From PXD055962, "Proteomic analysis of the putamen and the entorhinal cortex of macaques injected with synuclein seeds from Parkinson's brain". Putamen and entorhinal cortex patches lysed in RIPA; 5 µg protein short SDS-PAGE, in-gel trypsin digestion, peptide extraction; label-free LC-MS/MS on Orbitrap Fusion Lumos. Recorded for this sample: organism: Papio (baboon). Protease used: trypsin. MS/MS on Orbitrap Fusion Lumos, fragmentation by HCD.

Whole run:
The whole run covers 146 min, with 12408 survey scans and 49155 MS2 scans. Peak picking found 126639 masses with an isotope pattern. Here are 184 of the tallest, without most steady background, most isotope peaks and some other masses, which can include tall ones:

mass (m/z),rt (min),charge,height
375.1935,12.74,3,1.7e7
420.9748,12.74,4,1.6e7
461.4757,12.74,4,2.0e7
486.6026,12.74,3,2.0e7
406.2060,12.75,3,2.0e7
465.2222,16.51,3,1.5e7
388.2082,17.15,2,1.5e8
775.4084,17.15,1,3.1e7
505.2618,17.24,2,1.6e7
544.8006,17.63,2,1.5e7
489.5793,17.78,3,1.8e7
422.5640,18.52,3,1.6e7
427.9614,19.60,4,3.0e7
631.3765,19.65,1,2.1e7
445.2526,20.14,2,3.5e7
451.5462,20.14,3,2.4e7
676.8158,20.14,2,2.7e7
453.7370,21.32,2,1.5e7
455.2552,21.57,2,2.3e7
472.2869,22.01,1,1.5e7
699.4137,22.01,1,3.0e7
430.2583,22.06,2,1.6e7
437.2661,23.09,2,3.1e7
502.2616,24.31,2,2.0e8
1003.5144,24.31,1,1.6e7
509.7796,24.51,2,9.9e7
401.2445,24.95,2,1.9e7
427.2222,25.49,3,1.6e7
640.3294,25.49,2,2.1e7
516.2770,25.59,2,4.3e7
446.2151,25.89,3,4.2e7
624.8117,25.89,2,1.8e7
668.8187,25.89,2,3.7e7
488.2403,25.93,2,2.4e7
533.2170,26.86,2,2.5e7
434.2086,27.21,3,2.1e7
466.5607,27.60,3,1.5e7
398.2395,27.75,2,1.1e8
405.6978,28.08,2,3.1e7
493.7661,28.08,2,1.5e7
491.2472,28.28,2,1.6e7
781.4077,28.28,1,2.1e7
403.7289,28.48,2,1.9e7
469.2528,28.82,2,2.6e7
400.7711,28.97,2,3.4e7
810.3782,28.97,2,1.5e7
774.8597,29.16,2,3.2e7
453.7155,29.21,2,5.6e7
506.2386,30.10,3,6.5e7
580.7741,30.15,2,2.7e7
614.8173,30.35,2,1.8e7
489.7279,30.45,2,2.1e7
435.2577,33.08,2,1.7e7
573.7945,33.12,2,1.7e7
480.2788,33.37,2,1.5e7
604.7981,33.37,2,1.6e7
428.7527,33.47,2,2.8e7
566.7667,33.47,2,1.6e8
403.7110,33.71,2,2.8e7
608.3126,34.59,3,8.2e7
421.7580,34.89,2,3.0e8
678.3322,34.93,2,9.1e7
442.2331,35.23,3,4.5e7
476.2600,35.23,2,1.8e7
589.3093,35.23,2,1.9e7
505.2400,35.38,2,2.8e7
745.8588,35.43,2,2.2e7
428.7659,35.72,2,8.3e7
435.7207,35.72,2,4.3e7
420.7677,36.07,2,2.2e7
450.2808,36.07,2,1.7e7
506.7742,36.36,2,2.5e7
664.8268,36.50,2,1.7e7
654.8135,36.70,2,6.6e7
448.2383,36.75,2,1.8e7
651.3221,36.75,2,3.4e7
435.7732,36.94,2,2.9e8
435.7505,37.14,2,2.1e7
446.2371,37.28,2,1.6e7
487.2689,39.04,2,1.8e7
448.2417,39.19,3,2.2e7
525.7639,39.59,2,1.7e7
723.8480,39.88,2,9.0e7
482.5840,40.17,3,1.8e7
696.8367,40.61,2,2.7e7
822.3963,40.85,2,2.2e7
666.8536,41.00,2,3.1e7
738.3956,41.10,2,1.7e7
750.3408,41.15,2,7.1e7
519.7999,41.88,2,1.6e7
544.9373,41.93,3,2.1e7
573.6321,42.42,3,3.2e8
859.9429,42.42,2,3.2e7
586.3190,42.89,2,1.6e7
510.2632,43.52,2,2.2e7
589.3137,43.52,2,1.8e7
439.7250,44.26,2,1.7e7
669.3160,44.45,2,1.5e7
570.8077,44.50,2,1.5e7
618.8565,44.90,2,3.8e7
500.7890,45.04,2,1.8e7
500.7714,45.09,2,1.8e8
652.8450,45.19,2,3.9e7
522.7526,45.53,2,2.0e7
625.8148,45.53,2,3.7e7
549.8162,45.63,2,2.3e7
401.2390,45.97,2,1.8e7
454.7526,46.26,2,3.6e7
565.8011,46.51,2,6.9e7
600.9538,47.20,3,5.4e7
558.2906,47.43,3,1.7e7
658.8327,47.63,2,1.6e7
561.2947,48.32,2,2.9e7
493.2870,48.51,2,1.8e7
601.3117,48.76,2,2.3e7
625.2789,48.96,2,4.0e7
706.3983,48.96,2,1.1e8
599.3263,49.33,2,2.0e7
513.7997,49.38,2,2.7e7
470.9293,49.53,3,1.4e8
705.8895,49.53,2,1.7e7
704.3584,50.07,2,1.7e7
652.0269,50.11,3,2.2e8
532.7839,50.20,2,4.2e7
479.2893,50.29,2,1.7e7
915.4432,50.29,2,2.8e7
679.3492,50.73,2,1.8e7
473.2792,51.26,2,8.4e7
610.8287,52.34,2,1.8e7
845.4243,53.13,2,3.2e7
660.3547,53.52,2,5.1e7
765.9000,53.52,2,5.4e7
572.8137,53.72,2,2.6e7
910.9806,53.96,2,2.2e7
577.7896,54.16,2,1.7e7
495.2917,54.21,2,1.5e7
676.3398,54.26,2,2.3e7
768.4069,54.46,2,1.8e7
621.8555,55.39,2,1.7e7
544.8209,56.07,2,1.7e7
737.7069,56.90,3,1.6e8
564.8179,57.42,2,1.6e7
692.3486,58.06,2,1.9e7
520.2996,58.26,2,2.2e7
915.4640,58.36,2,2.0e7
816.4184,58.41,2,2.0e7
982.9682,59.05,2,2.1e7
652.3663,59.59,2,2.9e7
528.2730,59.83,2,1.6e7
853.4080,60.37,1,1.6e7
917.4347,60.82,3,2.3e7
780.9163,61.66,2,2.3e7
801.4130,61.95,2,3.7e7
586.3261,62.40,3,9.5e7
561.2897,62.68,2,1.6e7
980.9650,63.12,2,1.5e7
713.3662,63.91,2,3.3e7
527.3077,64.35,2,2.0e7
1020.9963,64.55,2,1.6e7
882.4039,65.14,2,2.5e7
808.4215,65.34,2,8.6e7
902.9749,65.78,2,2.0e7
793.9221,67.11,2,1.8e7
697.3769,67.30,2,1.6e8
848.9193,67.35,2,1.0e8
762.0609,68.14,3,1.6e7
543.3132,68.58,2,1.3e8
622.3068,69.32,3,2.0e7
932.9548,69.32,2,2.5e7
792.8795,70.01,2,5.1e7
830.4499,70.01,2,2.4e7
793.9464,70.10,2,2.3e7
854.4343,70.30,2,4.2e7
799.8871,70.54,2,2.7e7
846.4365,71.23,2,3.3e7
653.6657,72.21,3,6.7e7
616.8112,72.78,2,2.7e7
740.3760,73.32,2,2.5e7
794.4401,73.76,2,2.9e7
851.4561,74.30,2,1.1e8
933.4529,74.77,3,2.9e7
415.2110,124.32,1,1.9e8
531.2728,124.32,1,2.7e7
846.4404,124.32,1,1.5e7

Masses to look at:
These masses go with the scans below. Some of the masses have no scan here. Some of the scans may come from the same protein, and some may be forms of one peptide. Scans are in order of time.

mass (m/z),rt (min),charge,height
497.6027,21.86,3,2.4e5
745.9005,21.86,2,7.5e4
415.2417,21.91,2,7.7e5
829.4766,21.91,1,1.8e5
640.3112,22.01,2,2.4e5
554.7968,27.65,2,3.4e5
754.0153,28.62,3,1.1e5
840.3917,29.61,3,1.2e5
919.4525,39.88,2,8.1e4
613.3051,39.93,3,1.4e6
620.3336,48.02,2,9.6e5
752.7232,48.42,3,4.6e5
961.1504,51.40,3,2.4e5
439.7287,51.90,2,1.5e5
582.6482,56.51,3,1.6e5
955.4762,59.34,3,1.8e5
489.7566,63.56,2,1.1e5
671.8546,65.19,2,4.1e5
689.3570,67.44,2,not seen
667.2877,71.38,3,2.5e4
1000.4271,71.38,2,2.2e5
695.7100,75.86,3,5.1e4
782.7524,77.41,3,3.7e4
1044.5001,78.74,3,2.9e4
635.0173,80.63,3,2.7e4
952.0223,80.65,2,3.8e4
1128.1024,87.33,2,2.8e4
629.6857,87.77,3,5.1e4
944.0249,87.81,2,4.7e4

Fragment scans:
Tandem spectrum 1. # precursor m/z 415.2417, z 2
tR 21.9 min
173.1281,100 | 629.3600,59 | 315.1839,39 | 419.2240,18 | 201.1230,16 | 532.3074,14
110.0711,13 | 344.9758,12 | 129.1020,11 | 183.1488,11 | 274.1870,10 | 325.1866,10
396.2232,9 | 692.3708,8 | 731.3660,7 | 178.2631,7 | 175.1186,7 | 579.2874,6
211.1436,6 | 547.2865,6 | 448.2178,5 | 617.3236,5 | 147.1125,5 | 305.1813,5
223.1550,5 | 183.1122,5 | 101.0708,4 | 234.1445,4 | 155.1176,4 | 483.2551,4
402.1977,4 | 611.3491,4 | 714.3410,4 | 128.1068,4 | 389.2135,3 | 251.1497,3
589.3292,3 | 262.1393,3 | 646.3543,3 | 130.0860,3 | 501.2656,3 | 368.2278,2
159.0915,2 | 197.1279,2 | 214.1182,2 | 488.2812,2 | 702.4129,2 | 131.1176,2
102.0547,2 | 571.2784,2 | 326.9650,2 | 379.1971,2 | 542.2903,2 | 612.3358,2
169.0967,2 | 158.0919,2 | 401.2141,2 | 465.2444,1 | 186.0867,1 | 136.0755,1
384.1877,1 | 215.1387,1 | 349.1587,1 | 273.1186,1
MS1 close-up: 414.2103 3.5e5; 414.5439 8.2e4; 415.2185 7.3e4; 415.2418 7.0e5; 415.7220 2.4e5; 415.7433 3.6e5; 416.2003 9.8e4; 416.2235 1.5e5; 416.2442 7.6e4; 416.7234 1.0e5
Marked peaks:
147.1125	y1+
234.1445	y2+
305.1813	y3+
419.2240	y4+
532.3074	y5+
629.3600	y6+
315.1839	y6++
201.1230	b2+
129.1020	y1-H2O+
130.0860	y1-NH3+
401.2141	y4-H2O+
402.1977	y4-NH3+
611.3491	y6-H2O+
612.3358	y6-NH3+
183.1122	b2-H2O+
173.1281	a2+
158.0919	int. NA-CO
183.1488	int. PL-CO
186.0867	int. NA
197.1279	int. VP
211.1436	int. PL
273.1186	int. NAS
325.1866	int. PLN
396.2232	int. PLNA
483.2551	int. PLNAS
Ranked matches:
1) TVPLNASK (0.99)
Source protein: Vesicle-associated membrane protein-associated protein A (VAPA, A0A096NDL0, Papio anubis)
Likely interfering peptide: VNEVDVR, 2+, precursor 415.72. Ions: y1+ 175.1186, b2+ 214.1182, y2+ 274.1870, y3+ 389.2135, y4+ 488.2812, y5+ 617.3236, y6+ 731.3660

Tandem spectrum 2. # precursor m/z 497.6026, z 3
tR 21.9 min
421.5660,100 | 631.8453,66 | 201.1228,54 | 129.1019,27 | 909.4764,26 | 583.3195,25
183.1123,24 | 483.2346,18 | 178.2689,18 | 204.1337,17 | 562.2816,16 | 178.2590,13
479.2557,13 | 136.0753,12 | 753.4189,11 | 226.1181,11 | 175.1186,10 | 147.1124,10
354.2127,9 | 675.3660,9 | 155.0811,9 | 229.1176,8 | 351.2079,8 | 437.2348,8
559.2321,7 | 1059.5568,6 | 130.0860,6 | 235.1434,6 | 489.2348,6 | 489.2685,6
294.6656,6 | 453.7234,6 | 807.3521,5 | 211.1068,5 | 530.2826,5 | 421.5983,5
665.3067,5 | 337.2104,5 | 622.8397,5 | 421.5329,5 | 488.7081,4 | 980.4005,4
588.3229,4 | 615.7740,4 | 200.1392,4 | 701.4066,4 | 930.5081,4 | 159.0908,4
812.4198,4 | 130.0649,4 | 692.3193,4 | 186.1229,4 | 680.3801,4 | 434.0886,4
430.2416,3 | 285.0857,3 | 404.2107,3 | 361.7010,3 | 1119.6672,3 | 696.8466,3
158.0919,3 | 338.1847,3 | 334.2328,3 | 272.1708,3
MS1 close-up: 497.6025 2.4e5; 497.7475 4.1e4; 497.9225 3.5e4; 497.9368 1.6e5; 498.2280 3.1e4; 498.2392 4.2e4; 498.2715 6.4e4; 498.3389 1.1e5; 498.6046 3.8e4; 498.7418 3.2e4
Marked peaks:
147.1124	y1+
204.1337	y2+
404.2107	y4+
562.2816	y6+
675.3660	y7+
338.1847	y7++
812.4198	y8+
909.4764	y9+
583.3195	y12++
631.8453	y13++
421.5660	y13+++
229.1176	b2+
129.1019	y1-H2O+
130.0860	y1-NH3+
186.1229	y2-H2O+
622.8397	y13-H2O++
211.1068	b2-H2O+
201.1228	a2+
226.1181	int. PGA
354.2127	int. PGAK
588.3229	int. PGAKPH
Ranked matches:
1) EVPGAKPHISAAEGK (0.99)
Source protein: MICOS complex subunit MIC60 (IMMT, A0A096NZY1, Papio anubis)

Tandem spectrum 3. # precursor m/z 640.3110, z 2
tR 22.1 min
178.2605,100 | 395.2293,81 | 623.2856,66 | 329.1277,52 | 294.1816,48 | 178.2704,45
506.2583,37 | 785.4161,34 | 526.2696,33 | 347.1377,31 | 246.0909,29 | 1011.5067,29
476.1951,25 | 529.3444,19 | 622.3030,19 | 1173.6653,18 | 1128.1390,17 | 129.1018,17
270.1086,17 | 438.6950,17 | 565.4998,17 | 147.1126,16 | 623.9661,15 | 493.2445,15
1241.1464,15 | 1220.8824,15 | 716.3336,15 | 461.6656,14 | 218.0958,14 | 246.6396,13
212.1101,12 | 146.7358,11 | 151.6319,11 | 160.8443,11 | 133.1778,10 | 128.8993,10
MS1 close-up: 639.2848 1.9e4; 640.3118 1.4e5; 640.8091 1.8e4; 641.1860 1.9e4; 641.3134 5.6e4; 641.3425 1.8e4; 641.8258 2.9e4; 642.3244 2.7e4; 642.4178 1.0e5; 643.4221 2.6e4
Marked peaks:
147.1126	y1+
294.1816	y2+
129.1018	y1-H2O+
Ranked matches:
1) KNEEAADEVFK (0.60)
Source protein: Tyrosine-protein kinase (ABL1, A0A2I3MEN2, Papio anubis), if the peptide is right

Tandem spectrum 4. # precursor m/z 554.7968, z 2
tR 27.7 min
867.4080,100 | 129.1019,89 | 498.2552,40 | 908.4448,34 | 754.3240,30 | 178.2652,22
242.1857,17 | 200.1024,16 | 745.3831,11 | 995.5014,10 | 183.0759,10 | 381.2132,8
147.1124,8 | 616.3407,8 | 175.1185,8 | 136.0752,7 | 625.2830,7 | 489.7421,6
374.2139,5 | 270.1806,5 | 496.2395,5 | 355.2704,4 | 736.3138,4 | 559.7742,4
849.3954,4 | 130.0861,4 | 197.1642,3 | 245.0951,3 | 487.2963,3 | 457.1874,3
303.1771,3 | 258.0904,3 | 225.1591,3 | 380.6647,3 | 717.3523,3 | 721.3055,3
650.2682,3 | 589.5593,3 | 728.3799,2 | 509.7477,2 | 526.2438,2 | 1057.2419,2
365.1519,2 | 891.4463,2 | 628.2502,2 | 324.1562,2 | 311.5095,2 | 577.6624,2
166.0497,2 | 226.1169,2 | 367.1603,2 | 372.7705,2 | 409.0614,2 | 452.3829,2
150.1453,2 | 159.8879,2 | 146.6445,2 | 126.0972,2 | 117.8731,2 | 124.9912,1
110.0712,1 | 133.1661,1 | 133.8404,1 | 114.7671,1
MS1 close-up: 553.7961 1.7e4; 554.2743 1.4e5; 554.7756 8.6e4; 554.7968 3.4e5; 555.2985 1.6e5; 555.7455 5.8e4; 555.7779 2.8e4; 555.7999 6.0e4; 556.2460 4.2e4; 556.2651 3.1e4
Marked peaks:
147.1124	y1+
381.2132	y3+
496.2395	y4+
625.2830	y5+
754.3240	y6+
867.4080	y7+
995.5014	y8+
498.2552	y8++
242.1857	b2+
355.2704	b3+
728.3799	b6+
891.4463	b7+
129.1019	y1-H2O+
130.0861	y1-NH3+
736.3138	y6-H2O+
849.3954	y7-H2O+
489.7421	y8-NH3++
225.1591	b2-NH3+
136.0752	imm(Y)
Ranked matches:
1) IKIEEDYAK (0.99)
Source protein: Growth arrest-specific protein 7 (GAS7, A0A2I3MEC7, Papio anubis)
Likely interfering peptide: AQYEEIAQR, 2+, precursor 554.27. Ions: y1+ 175.1185, b2+ 200.1024, y2+ 303.1771, y3+ 374.2139, y4+ 487.2963, y5+ 616.3407, y6+ 745.3831, y7+ 908.4448

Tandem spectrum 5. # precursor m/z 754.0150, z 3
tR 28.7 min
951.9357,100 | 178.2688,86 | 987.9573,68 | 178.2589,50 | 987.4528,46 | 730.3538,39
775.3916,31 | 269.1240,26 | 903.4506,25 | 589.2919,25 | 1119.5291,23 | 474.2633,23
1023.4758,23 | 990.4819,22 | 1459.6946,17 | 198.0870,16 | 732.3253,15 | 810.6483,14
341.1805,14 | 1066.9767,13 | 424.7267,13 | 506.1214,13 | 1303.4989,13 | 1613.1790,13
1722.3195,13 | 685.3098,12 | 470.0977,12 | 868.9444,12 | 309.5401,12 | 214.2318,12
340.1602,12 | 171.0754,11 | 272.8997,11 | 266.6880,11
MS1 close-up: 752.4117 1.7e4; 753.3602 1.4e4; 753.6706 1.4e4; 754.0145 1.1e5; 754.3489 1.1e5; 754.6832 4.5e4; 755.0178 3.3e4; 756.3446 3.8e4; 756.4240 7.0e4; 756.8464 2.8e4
Marked peaks:
474.2633	y4+
589.2919	y5+
775.3916	y7+
903.4506	y9+
990.4819	y10+
1119.5291	y11+
1459.6946	y14+
730.3538	y14++
951.9357	y18++
987.4528	y19++
198.0870	b3-H2O+
269.1240	b4-H2O+
340.1602	b5-H2O+
341.1805	int. PDK
987.9573	y19++ isotope
Ranked matches:
1) GASAAGEQEPDKESGASVDEVAR (0.90)
Source protein: Methionine aminopeptidase 2 (METAP2, A0A096NGA3, Papio anubis)

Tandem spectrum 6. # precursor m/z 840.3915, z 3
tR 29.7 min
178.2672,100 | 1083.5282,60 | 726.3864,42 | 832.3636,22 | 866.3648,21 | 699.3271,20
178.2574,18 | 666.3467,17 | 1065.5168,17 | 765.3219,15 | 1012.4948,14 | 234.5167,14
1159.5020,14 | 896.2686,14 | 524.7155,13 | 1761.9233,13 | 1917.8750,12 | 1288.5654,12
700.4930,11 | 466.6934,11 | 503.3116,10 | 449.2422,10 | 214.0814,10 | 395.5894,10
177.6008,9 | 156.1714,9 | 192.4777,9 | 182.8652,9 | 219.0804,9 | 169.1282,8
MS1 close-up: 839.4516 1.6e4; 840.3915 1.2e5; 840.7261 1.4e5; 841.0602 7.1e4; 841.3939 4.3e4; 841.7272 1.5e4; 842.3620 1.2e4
Marked peaks:
765.3219	y7+
866.3648	y8+
1012.4948	b9+
1083.5282	b10+
1065.5168	b10-H2O+
Ranked matches:
1) KPAEQVEETAPTEATATKEEEGSS (0.60)
Source protein: Mitochondrial intermembrane space import and assembly protein 40 (CHCHD4, A0A8I5NQV2, Papio anubis), if the peptide is right

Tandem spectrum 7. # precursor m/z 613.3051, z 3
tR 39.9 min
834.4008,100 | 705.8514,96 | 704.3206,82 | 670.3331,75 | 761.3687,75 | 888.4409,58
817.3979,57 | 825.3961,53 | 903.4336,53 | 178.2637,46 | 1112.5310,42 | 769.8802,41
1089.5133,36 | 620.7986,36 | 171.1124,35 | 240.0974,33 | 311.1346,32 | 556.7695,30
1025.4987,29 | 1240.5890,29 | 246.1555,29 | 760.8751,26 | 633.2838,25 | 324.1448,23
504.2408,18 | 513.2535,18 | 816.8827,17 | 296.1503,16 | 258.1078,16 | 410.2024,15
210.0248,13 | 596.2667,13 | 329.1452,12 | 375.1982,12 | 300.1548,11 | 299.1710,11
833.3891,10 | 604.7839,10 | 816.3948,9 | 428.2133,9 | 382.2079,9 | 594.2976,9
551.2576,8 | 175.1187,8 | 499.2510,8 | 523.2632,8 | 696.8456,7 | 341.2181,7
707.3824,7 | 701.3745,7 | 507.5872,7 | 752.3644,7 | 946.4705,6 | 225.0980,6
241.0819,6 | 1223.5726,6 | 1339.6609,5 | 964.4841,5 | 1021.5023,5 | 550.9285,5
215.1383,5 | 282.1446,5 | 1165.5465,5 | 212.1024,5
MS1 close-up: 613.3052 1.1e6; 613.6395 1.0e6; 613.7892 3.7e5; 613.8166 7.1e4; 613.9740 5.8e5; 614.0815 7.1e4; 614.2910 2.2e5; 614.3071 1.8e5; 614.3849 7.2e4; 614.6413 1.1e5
Marked peaks:
175.1187	y1+
246.1555	y2+
375.1982	y3+
504.2408	y4+
633.2838	y5+
704.3206	y6+
817.3979	y7+
888.4409	y8+
1025.4987	y9+
513.2535	y9++
1112.5310	y10+
556.7695	y10++
1240.5890	y11+
620.7986	y11++
1339.6609	y12+
670.3331	y12++
705.8514	y13++
769.8802	y14++
834.4008	y15++
594.2976	y16+++
171.1124	b2+
300.1548	b3+
428.2133	b4+
499.2510	b5+
1021.5023	b10+
1223.5726	y11-NH3+
696.8456	y13-H2O++
760.8751	y14-H2O++
761.3687	y14-NH3++
825.3961	y15-H2O++
282.1446	b3-H2O+
410.2024	b4-H2O+
225.0980	int. SH
240.0974	int. EQ-H2O
258.1078	int. EQ
299.1710	int. QAV
311.1346	int. EQA-H2O
329.1452	int. EQA
Ranked matches:
1) GIEQAVQSHAIAEEEAR (0.99)
Source protein: MICOS complex subunit MIC60 (IMMT, A0A096NZY1, Papio anubis)

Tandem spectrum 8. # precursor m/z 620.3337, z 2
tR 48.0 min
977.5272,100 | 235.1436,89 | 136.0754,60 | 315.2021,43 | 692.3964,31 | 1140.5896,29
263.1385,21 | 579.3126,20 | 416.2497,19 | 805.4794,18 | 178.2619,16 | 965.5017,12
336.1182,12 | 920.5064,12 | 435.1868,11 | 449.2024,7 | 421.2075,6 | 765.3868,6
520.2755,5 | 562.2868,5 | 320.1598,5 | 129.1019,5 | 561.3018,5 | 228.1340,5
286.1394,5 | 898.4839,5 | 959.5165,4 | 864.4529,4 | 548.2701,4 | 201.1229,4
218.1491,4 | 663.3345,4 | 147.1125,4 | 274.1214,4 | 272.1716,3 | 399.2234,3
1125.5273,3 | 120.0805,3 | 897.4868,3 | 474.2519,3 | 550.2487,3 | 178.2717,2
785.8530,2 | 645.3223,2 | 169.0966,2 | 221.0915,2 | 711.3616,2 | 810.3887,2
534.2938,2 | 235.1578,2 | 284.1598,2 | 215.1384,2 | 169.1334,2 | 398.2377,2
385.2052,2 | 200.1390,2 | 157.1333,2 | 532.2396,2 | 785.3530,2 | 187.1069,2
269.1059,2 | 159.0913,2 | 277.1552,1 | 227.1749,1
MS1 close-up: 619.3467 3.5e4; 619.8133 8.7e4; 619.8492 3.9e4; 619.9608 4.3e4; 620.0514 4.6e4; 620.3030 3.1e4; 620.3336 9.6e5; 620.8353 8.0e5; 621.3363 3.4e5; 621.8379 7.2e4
Marked peaks:
147.1125	y1+
218.1491	y2+
315.2021	y3+
416.2497	y4+
579.3126	y5+
692.3964	y6+
805.4794	y7+
920.5064	y8+
977.5272	y9+
1140.5896	y10+
263.1385	b2+
320.1598	b3+
435.1868	b4+
548.2701	b5+
129.1019	y1-H2O+
200.1390	y2-H2O+
201.1229	y2-NH3+
398.2377	y4-H2O+
399.2234	y4-NH3+
561.3018	y5-H2O+
562.2868	y5-NH3+
959.5165	y9-H2O+
235.1436	a2+
520.2755	a5+
169.0966	int. PA
221.0915	int. YG
227.1749	int. II
277.1552	int. IY
286.1394	int. GDI
336.1182	int. YGD
449.2024	int. YGDI
136.0754	imm(Y)
Ranked matches:
1) VYGDIIYTPAK (0.99)
Source protein: Succinate-semialdehyde dehydrogenase (ALDH5A1, A0A096NLC1, Papio anubis)

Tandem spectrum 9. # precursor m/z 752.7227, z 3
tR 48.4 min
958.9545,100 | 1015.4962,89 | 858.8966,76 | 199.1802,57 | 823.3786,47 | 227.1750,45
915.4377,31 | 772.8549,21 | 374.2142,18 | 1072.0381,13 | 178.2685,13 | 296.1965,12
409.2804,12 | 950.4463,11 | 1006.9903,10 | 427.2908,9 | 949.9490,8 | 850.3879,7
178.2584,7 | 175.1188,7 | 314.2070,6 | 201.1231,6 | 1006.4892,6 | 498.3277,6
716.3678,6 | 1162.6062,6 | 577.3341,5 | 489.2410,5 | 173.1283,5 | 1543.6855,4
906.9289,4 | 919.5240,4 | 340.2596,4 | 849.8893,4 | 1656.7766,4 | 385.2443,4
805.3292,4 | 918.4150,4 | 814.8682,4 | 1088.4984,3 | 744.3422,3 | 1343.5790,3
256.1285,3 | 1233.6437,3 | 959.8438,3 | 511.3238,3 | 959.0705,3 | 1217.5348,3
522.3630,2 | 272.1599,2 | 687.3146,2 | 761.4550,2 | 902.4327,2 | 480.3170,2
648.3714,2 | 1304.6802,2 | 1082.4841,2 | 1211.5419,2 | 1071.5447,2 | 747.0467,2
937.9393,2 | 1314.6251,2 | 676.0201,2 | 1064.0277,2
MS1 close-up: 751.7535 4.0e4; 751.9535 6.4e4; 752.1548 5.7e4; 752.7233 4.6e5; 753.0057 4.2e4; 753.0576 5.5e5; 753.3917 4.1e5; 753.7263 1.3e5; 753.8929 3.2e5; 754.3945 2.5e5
Marked peaks:
175.1188	y1+
374.2142	y3+
489.2410	y4+
716.3678	y6+
902.4327	y8+
1088.4984	y10+
1217.5348	y11+
744.3422	y13++
772.8549	y14++
823.3786	y15++
858.8966	y16++
915.4377	y17++
958.9545	y18++
1015.4962	y19++
1072.0381	y20++
227.1750	b2+
340.2596	b3+
427.2908	b4+
814.8682	y15-NH3++
849.8893	y16-H2O++
850.3879	y16-NH3++
906.9289	y17-NH3++
949.9490	y18-H2O++
950.4463	y18-NH3++
1006.4892	y19-H2O++
1006.9903	y19-NH3++
409.2804	b4-H2O+
522.3630	b5-H2O+
199.1802	a2+
747.0467	p-NH3+++
173.1283	int. IS-CO
201.1231	int. IS
272.1599	int. SLA
296.1965	int. LIS-H2O
314.2070	int. LIS
385.2443	int. ISLA
Ranked matches:
1) ILISLATGNREEGGENLDQAR (0.99)
Source protein: Annexin (ANXA6, A0A2I3LXD9, Papio anubis)

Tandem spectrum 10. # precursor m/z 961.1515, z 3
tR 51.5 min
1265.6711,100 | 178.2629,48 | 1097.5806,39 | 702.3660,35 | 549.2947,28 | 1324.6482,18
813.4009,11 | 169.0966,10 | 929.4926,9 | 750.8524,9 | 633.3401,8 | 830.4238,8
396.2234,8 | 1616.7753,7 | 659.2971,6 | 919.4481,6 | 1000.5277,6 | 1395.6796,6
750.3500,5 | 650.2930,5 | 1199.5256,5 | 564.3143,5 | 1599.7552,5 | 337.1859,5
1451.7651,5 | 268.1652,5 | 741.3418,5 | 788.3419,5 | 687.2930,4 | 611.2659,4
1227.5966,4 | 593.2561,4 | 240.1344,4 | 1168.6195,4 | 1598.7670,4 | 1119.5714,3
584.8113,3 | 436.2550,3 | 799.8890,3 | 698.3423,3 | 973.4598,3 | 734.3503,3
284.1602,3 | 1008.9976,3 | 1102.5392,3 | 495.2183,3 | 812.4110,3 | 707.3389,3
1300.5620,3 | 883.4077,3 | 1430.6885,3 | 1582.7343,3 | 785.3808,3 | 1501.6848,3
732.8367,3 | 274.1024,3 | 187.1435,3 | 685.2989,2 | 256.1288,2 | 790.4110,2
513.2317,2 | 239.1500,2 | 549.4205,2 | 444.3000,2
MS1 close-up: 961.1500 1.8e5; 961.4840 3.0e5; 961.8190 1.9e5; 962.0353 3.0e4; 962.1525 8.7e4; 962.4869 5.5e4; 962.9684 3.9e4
Marked peaks:
702.3660	y6+
830.4238	y7+
929.4926	y8+
1000.5277	y9+
1097.5806	y10+
549.2947	y10++
1168.6195	y11+
584.8113	y11++
1265.6711	y12+
633.3401	y12++
1451.7651	y14+
698.3423	b7+
785.3808	b8+
973.4598	b10+
659.2971	b14++
1616.7753	b17+
812.4110	y7-H2O+
813.4009	y7-NH3+
239.1500	b2-H2O+
240.1344	b2-NH3+
513.2317	b5-NH3+
1199.5256	b13-NH3+
1300.5620	b14-NH3+
650.2930	b14-H2O++
750.3500	b16-H2O++
1598.7670	b17-H2O+
1599.7552	b17-NH3+
799.8890	b17-H2O++
169.0966	int. PA
256.1288	int. PAS
268.1652	int. VPA
274.1024	int. GDT
284.1602	int. SVP
337.1859	int. PAPA
396.2234	int. PAVQ
436.2550	int. PAPAV
564.3143	int. PAPAVQ
750.8524	b16-H2O++ isotope
Ranked matches:
1) QKGDTPASSTAGDTLSVPAPAVQPEESLK (0.90)
Source protein: a variant or close relative of MICOS complex subunit MIC60 (IMMT, A0A096NZY1, Papio anubis)

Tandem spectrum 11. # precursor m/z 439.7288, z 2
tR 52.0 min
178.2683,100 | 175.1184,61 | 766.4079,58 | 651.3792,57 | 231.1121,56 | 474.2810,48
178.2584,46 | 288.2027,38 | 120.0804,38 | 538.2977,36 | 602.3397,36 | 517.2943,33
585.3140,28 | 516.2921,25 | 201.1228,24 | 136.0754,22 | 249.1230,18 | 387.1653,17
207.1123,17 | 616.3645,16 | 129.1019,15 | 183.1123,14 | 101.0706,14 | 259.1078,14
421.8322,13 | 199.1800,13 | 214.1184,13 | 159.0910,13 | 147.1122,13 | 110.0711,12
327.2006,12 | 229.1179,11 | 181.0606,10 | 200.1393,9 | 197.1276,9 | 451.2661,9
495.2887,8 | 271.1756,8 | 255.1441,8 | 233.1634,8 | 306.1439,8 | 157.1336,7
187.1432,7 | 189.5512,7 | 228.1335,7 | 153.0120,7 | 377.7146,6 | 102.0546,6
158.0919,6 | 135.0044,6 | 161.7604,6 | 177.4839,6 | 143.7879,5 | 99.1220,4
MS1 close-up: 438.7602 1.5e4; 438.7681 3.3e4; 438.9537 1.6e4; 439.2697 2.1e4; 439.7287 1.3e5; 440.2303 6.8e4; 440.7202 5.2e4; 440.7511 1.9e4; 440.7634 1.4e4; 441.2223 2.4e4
Marked peaks: nothing assigned
Ranked matches: no reliable match

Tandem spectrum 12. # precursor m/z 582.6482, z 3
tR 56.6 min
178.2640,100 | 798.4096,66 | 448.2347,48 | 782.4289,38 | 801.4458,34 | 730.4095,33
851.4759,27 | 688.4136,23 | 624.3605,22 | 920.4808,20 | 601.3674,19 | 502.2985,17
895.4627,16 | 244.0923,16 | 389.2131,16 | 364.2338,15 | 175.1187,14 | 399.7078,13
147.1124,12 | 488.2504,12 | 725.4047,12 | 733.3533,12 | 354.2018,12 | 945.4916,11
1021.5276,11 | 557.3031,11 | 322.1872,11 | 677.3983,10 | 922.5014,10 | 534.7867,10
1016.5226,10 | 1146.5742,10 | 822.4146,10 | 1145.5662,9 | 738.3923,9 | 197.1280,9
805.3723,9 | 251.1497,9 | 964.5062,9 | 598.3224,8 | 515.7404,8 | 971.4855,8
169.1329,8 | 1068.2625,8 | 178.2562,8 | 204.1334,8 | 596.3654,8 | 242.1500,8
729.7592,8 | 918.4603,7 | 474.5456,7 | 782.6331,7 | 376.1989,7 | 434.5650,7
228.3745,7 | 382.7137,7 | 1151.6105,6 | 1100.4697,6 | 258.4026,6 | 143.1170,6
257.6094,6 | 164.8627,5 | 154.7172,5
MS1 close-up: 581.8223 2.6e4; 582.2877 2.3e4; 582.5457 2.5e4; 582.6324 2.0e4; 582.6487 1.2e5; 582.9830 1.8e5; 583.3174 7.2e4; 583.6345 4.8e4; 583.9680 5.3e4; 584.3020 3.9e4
Marked peaks:
147.1124	y1+
204.1334	y2+
389.2131	y4+
502.2985	y5+
601.3674	y6+
730.4095	y7+
801.4458	y8+
964.5062	y9+
1021.5276	y10+
624.3605	b5+
725.4047	b6+
782.4289	b7+
945.4916	b8+
1016.5226	b9+
1145.5662	b10+
175.1187	b3-H2O++
354.2018	b6-H2O++
382.7137	b7-H2O++
596.3654	a5+
1146.5742	b10+ isotope
Ranked matches:
1) RLPWATGYAEVINAGK (0.99)
Source protein: Protein phosphatase, Mg2+/Mn2+ dependent 1H (PPM1H, A0A096MW02, Papio anubis)

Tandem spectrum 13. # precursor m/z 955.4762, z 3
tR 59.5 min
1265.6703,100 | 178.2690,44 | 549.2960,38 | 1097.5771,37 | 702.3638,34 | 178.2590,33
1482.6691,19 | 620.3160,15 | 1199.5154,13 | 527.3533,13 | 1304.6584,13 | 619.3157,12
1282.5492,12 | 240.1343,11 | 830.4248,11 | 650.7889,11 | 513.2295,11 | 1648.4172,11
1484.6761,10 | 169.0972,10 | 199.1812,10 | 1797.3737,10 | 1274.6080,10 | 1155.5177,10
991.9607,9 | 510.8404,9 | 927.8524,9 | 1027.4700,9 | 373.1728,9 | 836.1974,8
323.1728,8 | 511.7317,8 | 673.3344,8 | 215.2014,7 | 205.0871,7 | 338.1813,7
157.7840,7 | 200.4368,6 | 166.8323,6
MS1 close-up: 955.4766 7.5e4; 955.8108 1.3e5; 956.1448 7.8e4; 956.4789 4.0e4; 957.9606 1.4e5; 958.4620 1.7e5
Against scan 10, the neutral mass is about 17.03 Da lighter. Recurring here: that scan's y6+, y7+, y10+, y10++ and y12+. Moved by the same mass, divided by the ion's charge: that scan's b14++ to 650.7889.
Marked peaks:
702.3638	y6+
830.4248	y7+
1097.5771	y10+
549.2960	y10++
1265.6703	y12+
240.1343	b2+
513.2295	b5+
1027.4700	b11+
1199.5154	b13+
650.7889	b14++
1282.5492	b14-H2O+
1482.6691	b16-H2O+
169.0972	int. PA
Ranked matches:
1) [Gln->pyro-Glu]-QKGDTPASSTAGDTLSVPAPAVQPEESLK (0.90)
Source protein: a variant or close relative of MICOS complex subunit MIC60 (IMMT, A0A096NZY1, Papio anubis)

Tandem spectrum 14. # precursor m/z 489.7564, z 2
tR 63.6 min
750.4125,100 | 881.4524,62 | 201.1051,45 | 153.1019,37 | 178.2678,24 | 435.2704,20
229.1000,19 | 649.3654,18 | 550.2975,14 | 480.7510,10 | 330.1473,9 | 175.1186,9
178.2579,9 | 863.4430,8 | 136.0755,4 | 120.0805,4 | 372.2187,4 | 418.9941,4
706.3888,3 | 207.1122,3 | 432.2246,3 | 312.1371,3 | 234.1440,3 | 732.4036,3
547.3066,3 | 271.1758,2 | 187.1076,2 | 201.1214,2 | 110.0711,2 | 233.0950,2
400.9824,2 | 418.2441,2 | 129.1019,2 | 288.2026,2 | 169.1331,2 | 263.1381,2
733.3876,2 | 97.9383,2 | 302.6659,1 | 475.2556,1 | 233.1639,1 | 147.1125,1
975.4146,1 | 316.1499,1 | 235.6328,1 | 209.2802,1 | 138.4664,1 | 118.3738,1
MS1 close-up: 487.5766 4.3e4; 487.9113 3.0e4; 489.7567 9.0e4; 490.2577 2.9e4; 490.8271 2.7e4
Marked peaks:
175.1186	y1+
288.2026	y2+
435.2704	y3+
550.2975	y4+
649.3654	y5+
750.4125	y6+
881.4524	y7+
229.1000	b2+
330.1473	b3+
271.1758	y2-NH3+
418.2441	y3-NH3+
732.4036	y6-H2O+
733.3876	y6-NH3+
863.4430	y7-H2O+
432.2246	y7-H2O++
312.1371	b3-H2O+
201.1051	a2+
480.7510	p-H2O++
201.1214	int. TV
233.0950	int. MT
316.1499	int. TVD
475.2556	int. VDFI
120.0805	imm(F)
Ranked matches:
1) PMTVDFIR (0.99)
Source protein: Hypoxanthine phosphoribosyltransferase (HPRT1, A0A2I3N9E6, Papio anubis)

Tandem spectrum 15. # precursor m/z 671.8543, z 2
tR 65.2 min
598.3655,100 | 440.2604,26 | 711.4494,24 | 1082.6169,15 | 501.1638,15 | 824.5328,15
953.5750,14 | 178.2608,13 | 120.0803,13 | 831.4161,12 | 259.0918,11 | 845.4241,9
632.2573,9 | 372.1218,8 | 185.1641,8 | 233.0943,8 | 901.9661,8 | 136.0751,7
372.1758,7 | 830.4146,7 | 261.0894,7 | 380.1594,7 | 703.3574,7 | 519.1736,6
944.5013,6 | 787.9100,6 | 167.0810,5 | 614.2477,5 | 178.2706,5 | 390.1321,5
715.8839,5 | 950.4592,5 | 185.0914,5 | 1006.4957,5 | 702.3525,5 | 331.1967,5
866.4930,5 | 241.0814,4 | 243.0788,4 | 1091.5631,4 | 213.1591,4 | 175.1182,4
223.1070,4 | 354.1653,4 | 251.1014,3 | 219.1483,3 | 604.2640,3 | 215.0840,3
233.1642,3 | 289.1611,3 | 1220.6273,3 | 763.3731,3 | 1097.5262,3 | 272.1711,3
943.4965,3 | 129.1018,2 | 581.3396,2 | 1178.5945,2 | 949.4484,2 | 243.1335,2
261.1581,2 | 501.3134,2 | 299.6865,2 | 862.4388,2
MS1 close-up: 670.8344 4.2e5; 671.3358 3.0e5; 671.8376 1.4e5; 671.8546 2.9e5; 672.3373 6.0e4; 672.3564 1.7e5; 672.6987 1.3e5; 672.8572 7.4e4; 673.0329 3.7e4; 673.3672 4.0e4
Marked peaks:
175.1182	y1+
289.1611	y2+
501.3134	y4+
598.3655	y5+
299.6865	y5++
711.4494	y6+
824.5328	y7+
953.5750	y8+
1082.6169	y9+
261.0894	b2+
390.1321	b3+
519.1736	b4+
632.2573	b5+
581.3396	y5-NH3+
243.0788	b2-H2O+
372.1218	b3-H2O+
501.1638	b4-H2O+
614.2477	b5-H2O+
233.0943	a2+
604.2640	a5+
185.1641	int. LV-CO
213.1591	int. LV
241.0814	int. EE-H2O
243.1335	int. EL
259.0918	int. EE
354.1653	int. EEL-H2O
372.1758	int. EEL
Ranked matches:
1) EMEELIPLVNR (0.99)
Source protein: Dynamin-3 (DNM3, A0A096MZS3, Papio anubis)

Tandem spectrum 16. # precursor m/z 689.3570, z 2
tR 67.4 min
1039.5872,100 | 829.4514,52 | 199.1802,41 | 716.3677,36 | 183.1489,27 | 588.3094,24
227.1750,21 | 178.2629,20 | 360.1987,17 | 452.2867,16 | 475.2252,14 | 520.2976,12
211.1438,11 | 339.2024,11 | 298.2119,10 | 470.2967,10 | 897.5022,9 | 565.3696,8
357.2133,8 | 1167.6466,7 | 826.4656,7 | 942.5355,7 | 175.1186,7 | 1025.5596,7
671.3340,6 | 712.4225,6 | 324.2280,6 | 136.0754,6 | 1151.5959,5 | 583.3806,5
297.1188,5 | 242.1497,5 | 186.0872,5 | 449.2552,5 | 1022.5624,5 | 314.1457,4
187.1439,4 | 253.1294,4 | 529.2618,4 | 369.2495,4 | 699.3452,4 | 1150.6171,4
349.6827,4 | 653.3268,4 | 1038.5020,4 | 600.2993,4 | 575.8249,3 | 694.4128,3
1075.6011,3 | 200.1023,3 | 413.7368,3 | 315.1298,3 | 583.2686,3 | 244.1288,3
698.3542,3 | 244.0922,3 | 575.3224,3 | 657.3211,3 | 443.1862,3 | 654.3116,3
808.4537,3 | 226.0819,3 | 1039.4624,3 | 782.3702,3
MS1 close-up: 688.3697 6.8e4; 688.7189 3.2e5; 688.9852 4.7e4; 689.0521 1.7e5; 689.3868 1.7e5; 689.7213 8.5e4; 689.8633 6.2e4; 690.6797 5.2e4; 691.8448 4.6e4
Marked peaks: nothing assigned
Ranked matches: none found

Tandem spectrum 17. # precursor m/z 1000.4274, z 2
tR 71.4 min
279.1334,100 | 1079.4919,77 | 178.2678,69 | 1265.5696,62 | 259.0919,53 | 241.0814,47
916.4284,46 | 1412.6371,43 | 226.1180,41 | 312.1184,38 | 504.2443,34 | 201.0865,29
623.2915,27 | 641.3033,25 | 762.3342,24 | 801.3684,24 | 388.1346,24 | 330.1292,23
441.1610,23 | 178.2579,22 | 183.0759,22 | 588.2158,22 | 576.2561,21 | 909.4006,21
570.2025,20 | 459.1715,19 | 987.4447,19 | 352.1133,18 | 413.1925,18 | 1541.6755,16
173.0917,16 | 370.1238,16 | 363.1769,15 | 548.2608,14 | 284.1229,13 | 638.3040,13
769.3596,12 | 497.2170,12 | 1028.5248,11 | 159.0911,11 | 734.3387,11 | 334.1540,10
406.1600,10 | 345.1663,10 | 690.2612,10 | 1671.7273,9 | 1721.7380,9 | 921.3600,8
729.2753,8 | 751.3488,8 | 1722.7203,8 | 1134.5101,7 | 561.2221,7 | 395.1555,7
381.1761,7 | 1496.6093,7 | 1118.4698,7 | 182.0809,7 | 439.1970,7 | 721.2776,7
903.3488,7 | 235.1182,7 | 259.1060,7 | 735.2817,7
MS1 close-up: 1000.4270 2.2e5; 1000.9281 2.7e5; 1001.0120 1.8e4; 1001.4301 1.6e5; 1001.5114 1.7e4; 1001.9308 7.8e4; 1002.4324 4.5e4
Marked peaks:
182.0809	y1+
279.1334	y2+
504.2443	y4+
641.3033	y5+
769.3596	y6+
916.4284	y7+
1079.4919	y8+
1265.5696	y9+
1412.6371	y10+
1541.6755	y11+
201.0865	b2+
330.1292	b3+
459.1715	b4+
588.2158	b5+
735.2817	b6+
921.3600	b7+
1496.6093	b11+
762.3342	y11-H2O++
183.0759	b2-H2O+
312.1184	b3-H2O+
441.1610	b4-H2O+
570.2025	b5-H2O+
903.3488	b7-H2O+
173.0917	a2+
226.1180	int. PQ
235.1182	int. HP
241.0814	int. EE-H2O
259.0919	int. EE
334.1540	int. FW
363.1769	int. QHP
370.1238	int. EEE-H2O
388.1346	int. EEE
406.1600	int. EEF
413.1925	int. FQH
439.1970	int. YFQ
497.2170	int. FWY
576.2561	int. YFQH
159.0911	imm(W)
Ranked matches:
1) EAEEEFWYFQHPQPY (0.99)
Source protein: NADH dehydrogenase [ubiquinone] 1 beta subcomplex subunit 9 (NDUFB9, A0A8I5MUP4, Papio anubis)

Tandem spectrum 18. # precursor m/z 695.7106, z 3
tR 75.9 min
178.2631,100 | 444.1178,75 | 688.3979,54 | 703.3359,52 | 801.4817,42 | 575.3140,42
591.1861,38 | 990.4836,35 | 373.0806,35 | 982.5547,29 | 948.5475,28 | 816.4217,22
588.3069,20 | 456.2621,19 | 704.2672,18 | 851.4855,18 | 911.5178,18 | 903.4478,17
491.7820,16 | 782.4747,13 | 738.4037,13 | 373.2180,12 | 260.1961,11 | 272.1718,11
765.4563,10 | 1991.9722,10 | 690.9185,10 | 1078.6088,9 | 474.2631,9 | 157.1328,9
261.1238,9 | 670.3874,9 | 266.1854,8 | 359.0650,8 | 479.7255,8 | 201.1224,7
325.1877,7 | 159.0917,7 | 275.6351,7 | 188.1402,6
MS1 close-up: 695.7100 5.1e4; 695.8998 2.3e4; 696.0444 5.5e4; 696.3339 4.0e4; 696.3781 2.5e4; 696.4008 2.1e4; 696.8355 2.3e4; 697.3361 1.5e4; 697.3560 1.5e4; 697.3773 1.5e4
Marked peaks:
588.3069	y6+
703.3359	y7+
816.4217	y8+
903.4478	y9+
990.4836	y10+
782.4747	b7+
911.5178	b8+
456.2621	b8++
982.5547	b9+
491.7820	b9++
765.4563	b7-NH3+
1078.6088	b10-NH3+
157.1328	a2+
Ranked matches:
1) AIEK[Carbamidomethyl]LAVEALSSLDGDLAGR (0.30)
Source protein: Creatine kinase B-type (CKB, A0A096NJY5, Papio anubis), if the peptide is right

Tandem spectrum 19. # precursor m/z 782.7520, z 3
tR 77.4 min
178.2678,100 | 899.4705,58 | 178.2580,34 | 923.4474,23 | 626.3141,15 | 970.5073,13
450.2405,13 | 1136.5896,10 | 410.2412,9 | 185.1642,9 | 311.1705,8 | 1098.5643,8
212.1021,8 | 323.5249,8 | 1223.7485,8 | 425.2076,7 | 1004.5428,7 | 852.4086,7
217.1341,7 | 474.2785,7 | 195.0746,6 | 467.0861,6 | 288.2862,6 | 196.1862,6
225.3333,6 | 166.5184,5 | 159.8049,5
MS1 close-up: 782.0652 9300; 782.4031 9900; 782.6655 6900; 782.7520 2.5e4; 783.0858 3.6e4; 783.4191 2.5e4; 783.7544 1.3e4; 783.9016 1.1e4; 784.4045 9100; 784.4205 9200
Marked peaks:
474.2785	y3+
899.4705	y7+
450.2405	y7++
970.5073	y8+
1098.5643	y9+
185.1642	a2+
212.1021	int. PGG
311.1705	int. PNV
410.2412	int. LQAP
Ranked matches:
1) IVPGGVVTDPEALQAPNVDWIR (0.60)
Source protein: D-2-hydroxyglutarate dehydrogenase, mitochondrial (D2HGDH, A0A096N2N2, Papio anubis), if the peptide is right

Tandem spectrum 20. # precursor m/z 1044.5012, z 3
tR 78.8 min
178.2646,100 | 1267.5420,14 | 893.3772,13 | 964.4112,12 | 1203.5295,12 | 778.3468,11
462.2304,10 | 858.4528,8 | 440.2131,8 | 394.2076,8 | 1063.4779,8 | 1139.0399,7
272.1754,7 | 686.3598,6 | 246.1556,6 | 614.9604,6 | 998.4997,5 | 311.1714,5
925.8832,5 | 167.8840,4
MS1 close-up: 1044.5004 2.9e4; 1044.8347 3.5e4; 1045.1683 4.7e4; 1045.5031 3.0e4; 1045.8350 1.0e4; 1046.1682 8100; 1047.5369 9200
Marked peaks:
246.1556	y2+
462.2304	y4+
778.3468	y7+
893.3772	y8+
964.4112	y9+
1063.4779	y10+
1267.5420	y12+
858.4528	b8+
272.1754	a2+
311.1714	int. PAAA
440.2131	int. PVQD
Ranked matches:
1) WLPAAATFPVQDPASGAALGM[Oxidation]VADC[Carbamidomethyl]GVSEAR (0.90)
Source protein: Succinate-semialdehyde dehydrogenase (ALDH5A1, A0A096NLC1, Papio anubis)

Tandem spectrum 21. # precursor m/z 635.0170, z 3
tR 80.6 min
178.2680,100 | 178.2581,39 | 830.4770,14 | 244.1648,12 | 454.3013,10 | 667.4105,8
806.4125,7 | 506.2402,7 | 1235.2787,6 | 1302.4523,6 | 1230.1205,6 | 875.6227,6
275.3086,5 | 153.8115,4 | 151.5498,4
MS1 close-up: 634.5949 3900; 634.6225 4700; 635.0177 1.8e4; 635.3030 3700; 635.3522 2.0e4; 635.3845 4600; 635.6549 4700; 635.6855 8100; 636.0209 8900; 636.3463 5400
Marked peaks:
244.1648	y2+
454.3013	y4+
667.4105	y6+
830.4770	y7+
806.4125	b7+
Ranked matches:
1) LFEM[Oxidation]VLGPAVYNVPLPK (0.90)
Source protein: MICOS complex subunit MIC60 (IMMT, A0A096NZY1, Papio anubis)

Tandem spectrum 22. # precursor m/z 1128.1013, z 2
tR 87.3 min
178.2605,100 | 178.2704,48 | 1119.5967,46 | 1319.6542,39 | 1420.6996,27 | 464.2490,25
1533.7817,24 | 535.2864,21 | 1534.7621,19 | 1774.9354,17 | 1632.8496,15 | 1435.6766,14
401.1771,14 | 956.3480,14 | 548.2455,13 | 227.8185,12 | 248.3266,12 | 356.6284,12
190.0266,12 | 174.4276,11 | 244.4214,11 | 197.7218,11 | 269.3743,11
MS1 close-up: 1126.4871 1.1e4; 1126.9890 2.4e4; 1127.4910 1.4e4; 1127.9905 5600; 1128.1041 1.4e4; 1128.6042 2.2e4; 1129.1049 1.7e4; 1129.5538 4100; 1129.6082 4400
Marked peaks:
1319.6542	y11+
1420.6996	y12+
1533.7817	y13+
1632.8496	y14+
1774.9354	y16+
464.2490	b5-NH3+
535.2864	b6-NH3+
1119.5967	p-NH3++
Ranked matches:
1) QPVGVAAVITPWNFPSAMITR (0.90)
Source protein: Succinate-semialdehyde dehydrogenase (ALDH5A1, A0A096NLC1, Papio anubis)

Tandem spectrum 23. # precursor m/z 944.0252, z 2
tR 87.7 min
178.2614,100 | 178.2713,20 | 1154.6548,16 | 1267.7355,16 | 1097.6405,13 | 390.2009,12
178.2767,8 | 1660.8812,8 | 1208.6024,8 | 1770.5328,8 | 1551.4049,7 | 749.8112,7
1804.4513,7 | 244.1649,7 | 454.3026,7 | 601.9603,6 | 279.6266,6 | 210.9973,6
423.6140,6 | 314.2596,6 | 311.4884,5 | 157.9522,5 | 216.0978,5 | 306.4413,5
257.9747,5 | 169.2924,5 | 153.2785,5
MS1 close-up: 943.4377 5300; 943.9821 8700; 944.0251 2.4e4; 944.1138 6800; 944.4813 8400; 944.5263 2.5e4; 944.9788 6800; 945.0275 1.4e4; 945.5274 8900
Marked peaks:
244.1649	y2+
454.3026	y4+
1097.6405	y10+
1154.6548	y11+
1267.7355	y12+
390.2009	b3+
Ranked matches:
1) LFEMVLGPAVYNVPLPK (0.90)
Source protein: MICOS complex subunit MIC60 (IMMT, A0A096NZY1, Papio anubis)

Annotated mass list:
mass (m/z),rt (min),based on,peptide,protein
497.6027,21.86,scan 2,EVPGAKPHISAAEGK,IMMT
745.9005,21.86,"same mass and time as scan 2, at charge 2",EVPGAKPHISAAEGK,IMMT
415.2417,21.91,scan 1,TVPLNASK,VAPA
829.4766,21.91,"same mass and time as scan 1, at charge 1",TVPLNASK,VAPA
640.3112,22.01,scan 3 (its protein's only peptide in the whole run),KNEEAADEVFK (uncertain),"ABL1, if the peptide is right (rests on one peptide)"
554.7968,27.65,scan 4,IKIEEDYAK,GAS7
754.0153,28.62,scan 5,GASAAGEQEPDKESGASVDEVAR,METAP2
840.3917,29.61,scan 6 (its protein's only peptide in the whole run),KPAEQVEETAPTEATATKEEEGSS (uncertain),"CHCHD4, if the peptide is right (rests on one peptide)"
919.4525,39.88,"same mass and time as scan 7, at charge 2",GIEQAVQSHAIAEEEAR,IMMT
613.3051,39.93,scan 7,GIEQAVQSHAIAEEEAR,IMMT
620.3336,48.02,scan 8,VYGDIIYTPAK,ALDH5A1
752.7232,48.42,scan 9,ILISLATGNREEGGENLDQAR,ANXA6
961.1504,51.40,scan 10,QKGDTPASSTAGDTLSVPAPAVQPEESLK,a variant or close relative of IMMT
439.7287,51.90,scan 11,no label,-
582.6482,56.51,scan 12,RLPWATGYAEVINAGK,PPM1H
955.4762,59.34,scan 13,[Gln->pyro-Glu]-QKGDTPASSTAGDTLSVPAPAVQPEESLK,a variant or close relative of IMMT
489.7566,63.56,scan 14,PMTVDFIR,HPRT1
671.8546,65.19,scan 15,EMEELIPLVNR,DNM3
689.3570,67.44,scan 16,no label,-
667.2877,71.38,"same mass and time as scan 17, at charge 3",EAEEEFWYFQHPQPY,NDUFB9
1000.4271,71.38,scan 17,EAEEEFWYFQHPQPY,NDUFB9
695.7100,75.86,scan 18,AIEK[Carbamidomethyl]LAVEALSSLDGDLAGR (only a guess),"CKB, if the peptide is right"
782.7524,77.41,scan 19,IVPGGVVTDPEALQAPNVDWIR (uncertain),"D2HGDH, if the peptide is right"
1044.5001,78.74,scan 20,WLPAAATFPVQDPASGAALGM[Oxidation]VADC[Carbamidomethyl]GVSEAR,ALDH5A1
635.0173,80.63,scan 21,LFEM[Oxidation]VLGPAVYNVPLPK,IMMT
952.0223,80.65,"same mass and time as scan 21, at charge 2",LFEM[Oxidation]VLGPAVYNVPLPK,IMMT
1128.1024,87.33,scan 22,QPVGVAAVITPWNFPSAMITR,ALDH5A1
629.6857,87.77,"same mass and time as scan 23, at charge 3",LFEMVLGPAVYNVPLPK,IMMT
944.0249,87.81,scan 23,LFEMVLGPAVYNVPLPK,IMMT

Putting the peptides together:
- Scans 2, 7, 10, 13, 21 and 23: 4 peptides of MICOS complex subunit MIC60 (IMMT, A0A096NZY1, Papio anubis) or of its close relatives.
- Scans 8, 20 and 22: 3 peptides of Succinate-semialdehyde dehydrogenase (ALDH5A1, A0A096NLC1, Papio anubis). These scans cover residues 69-99, 174-184 and 193-213 of its 535 residues.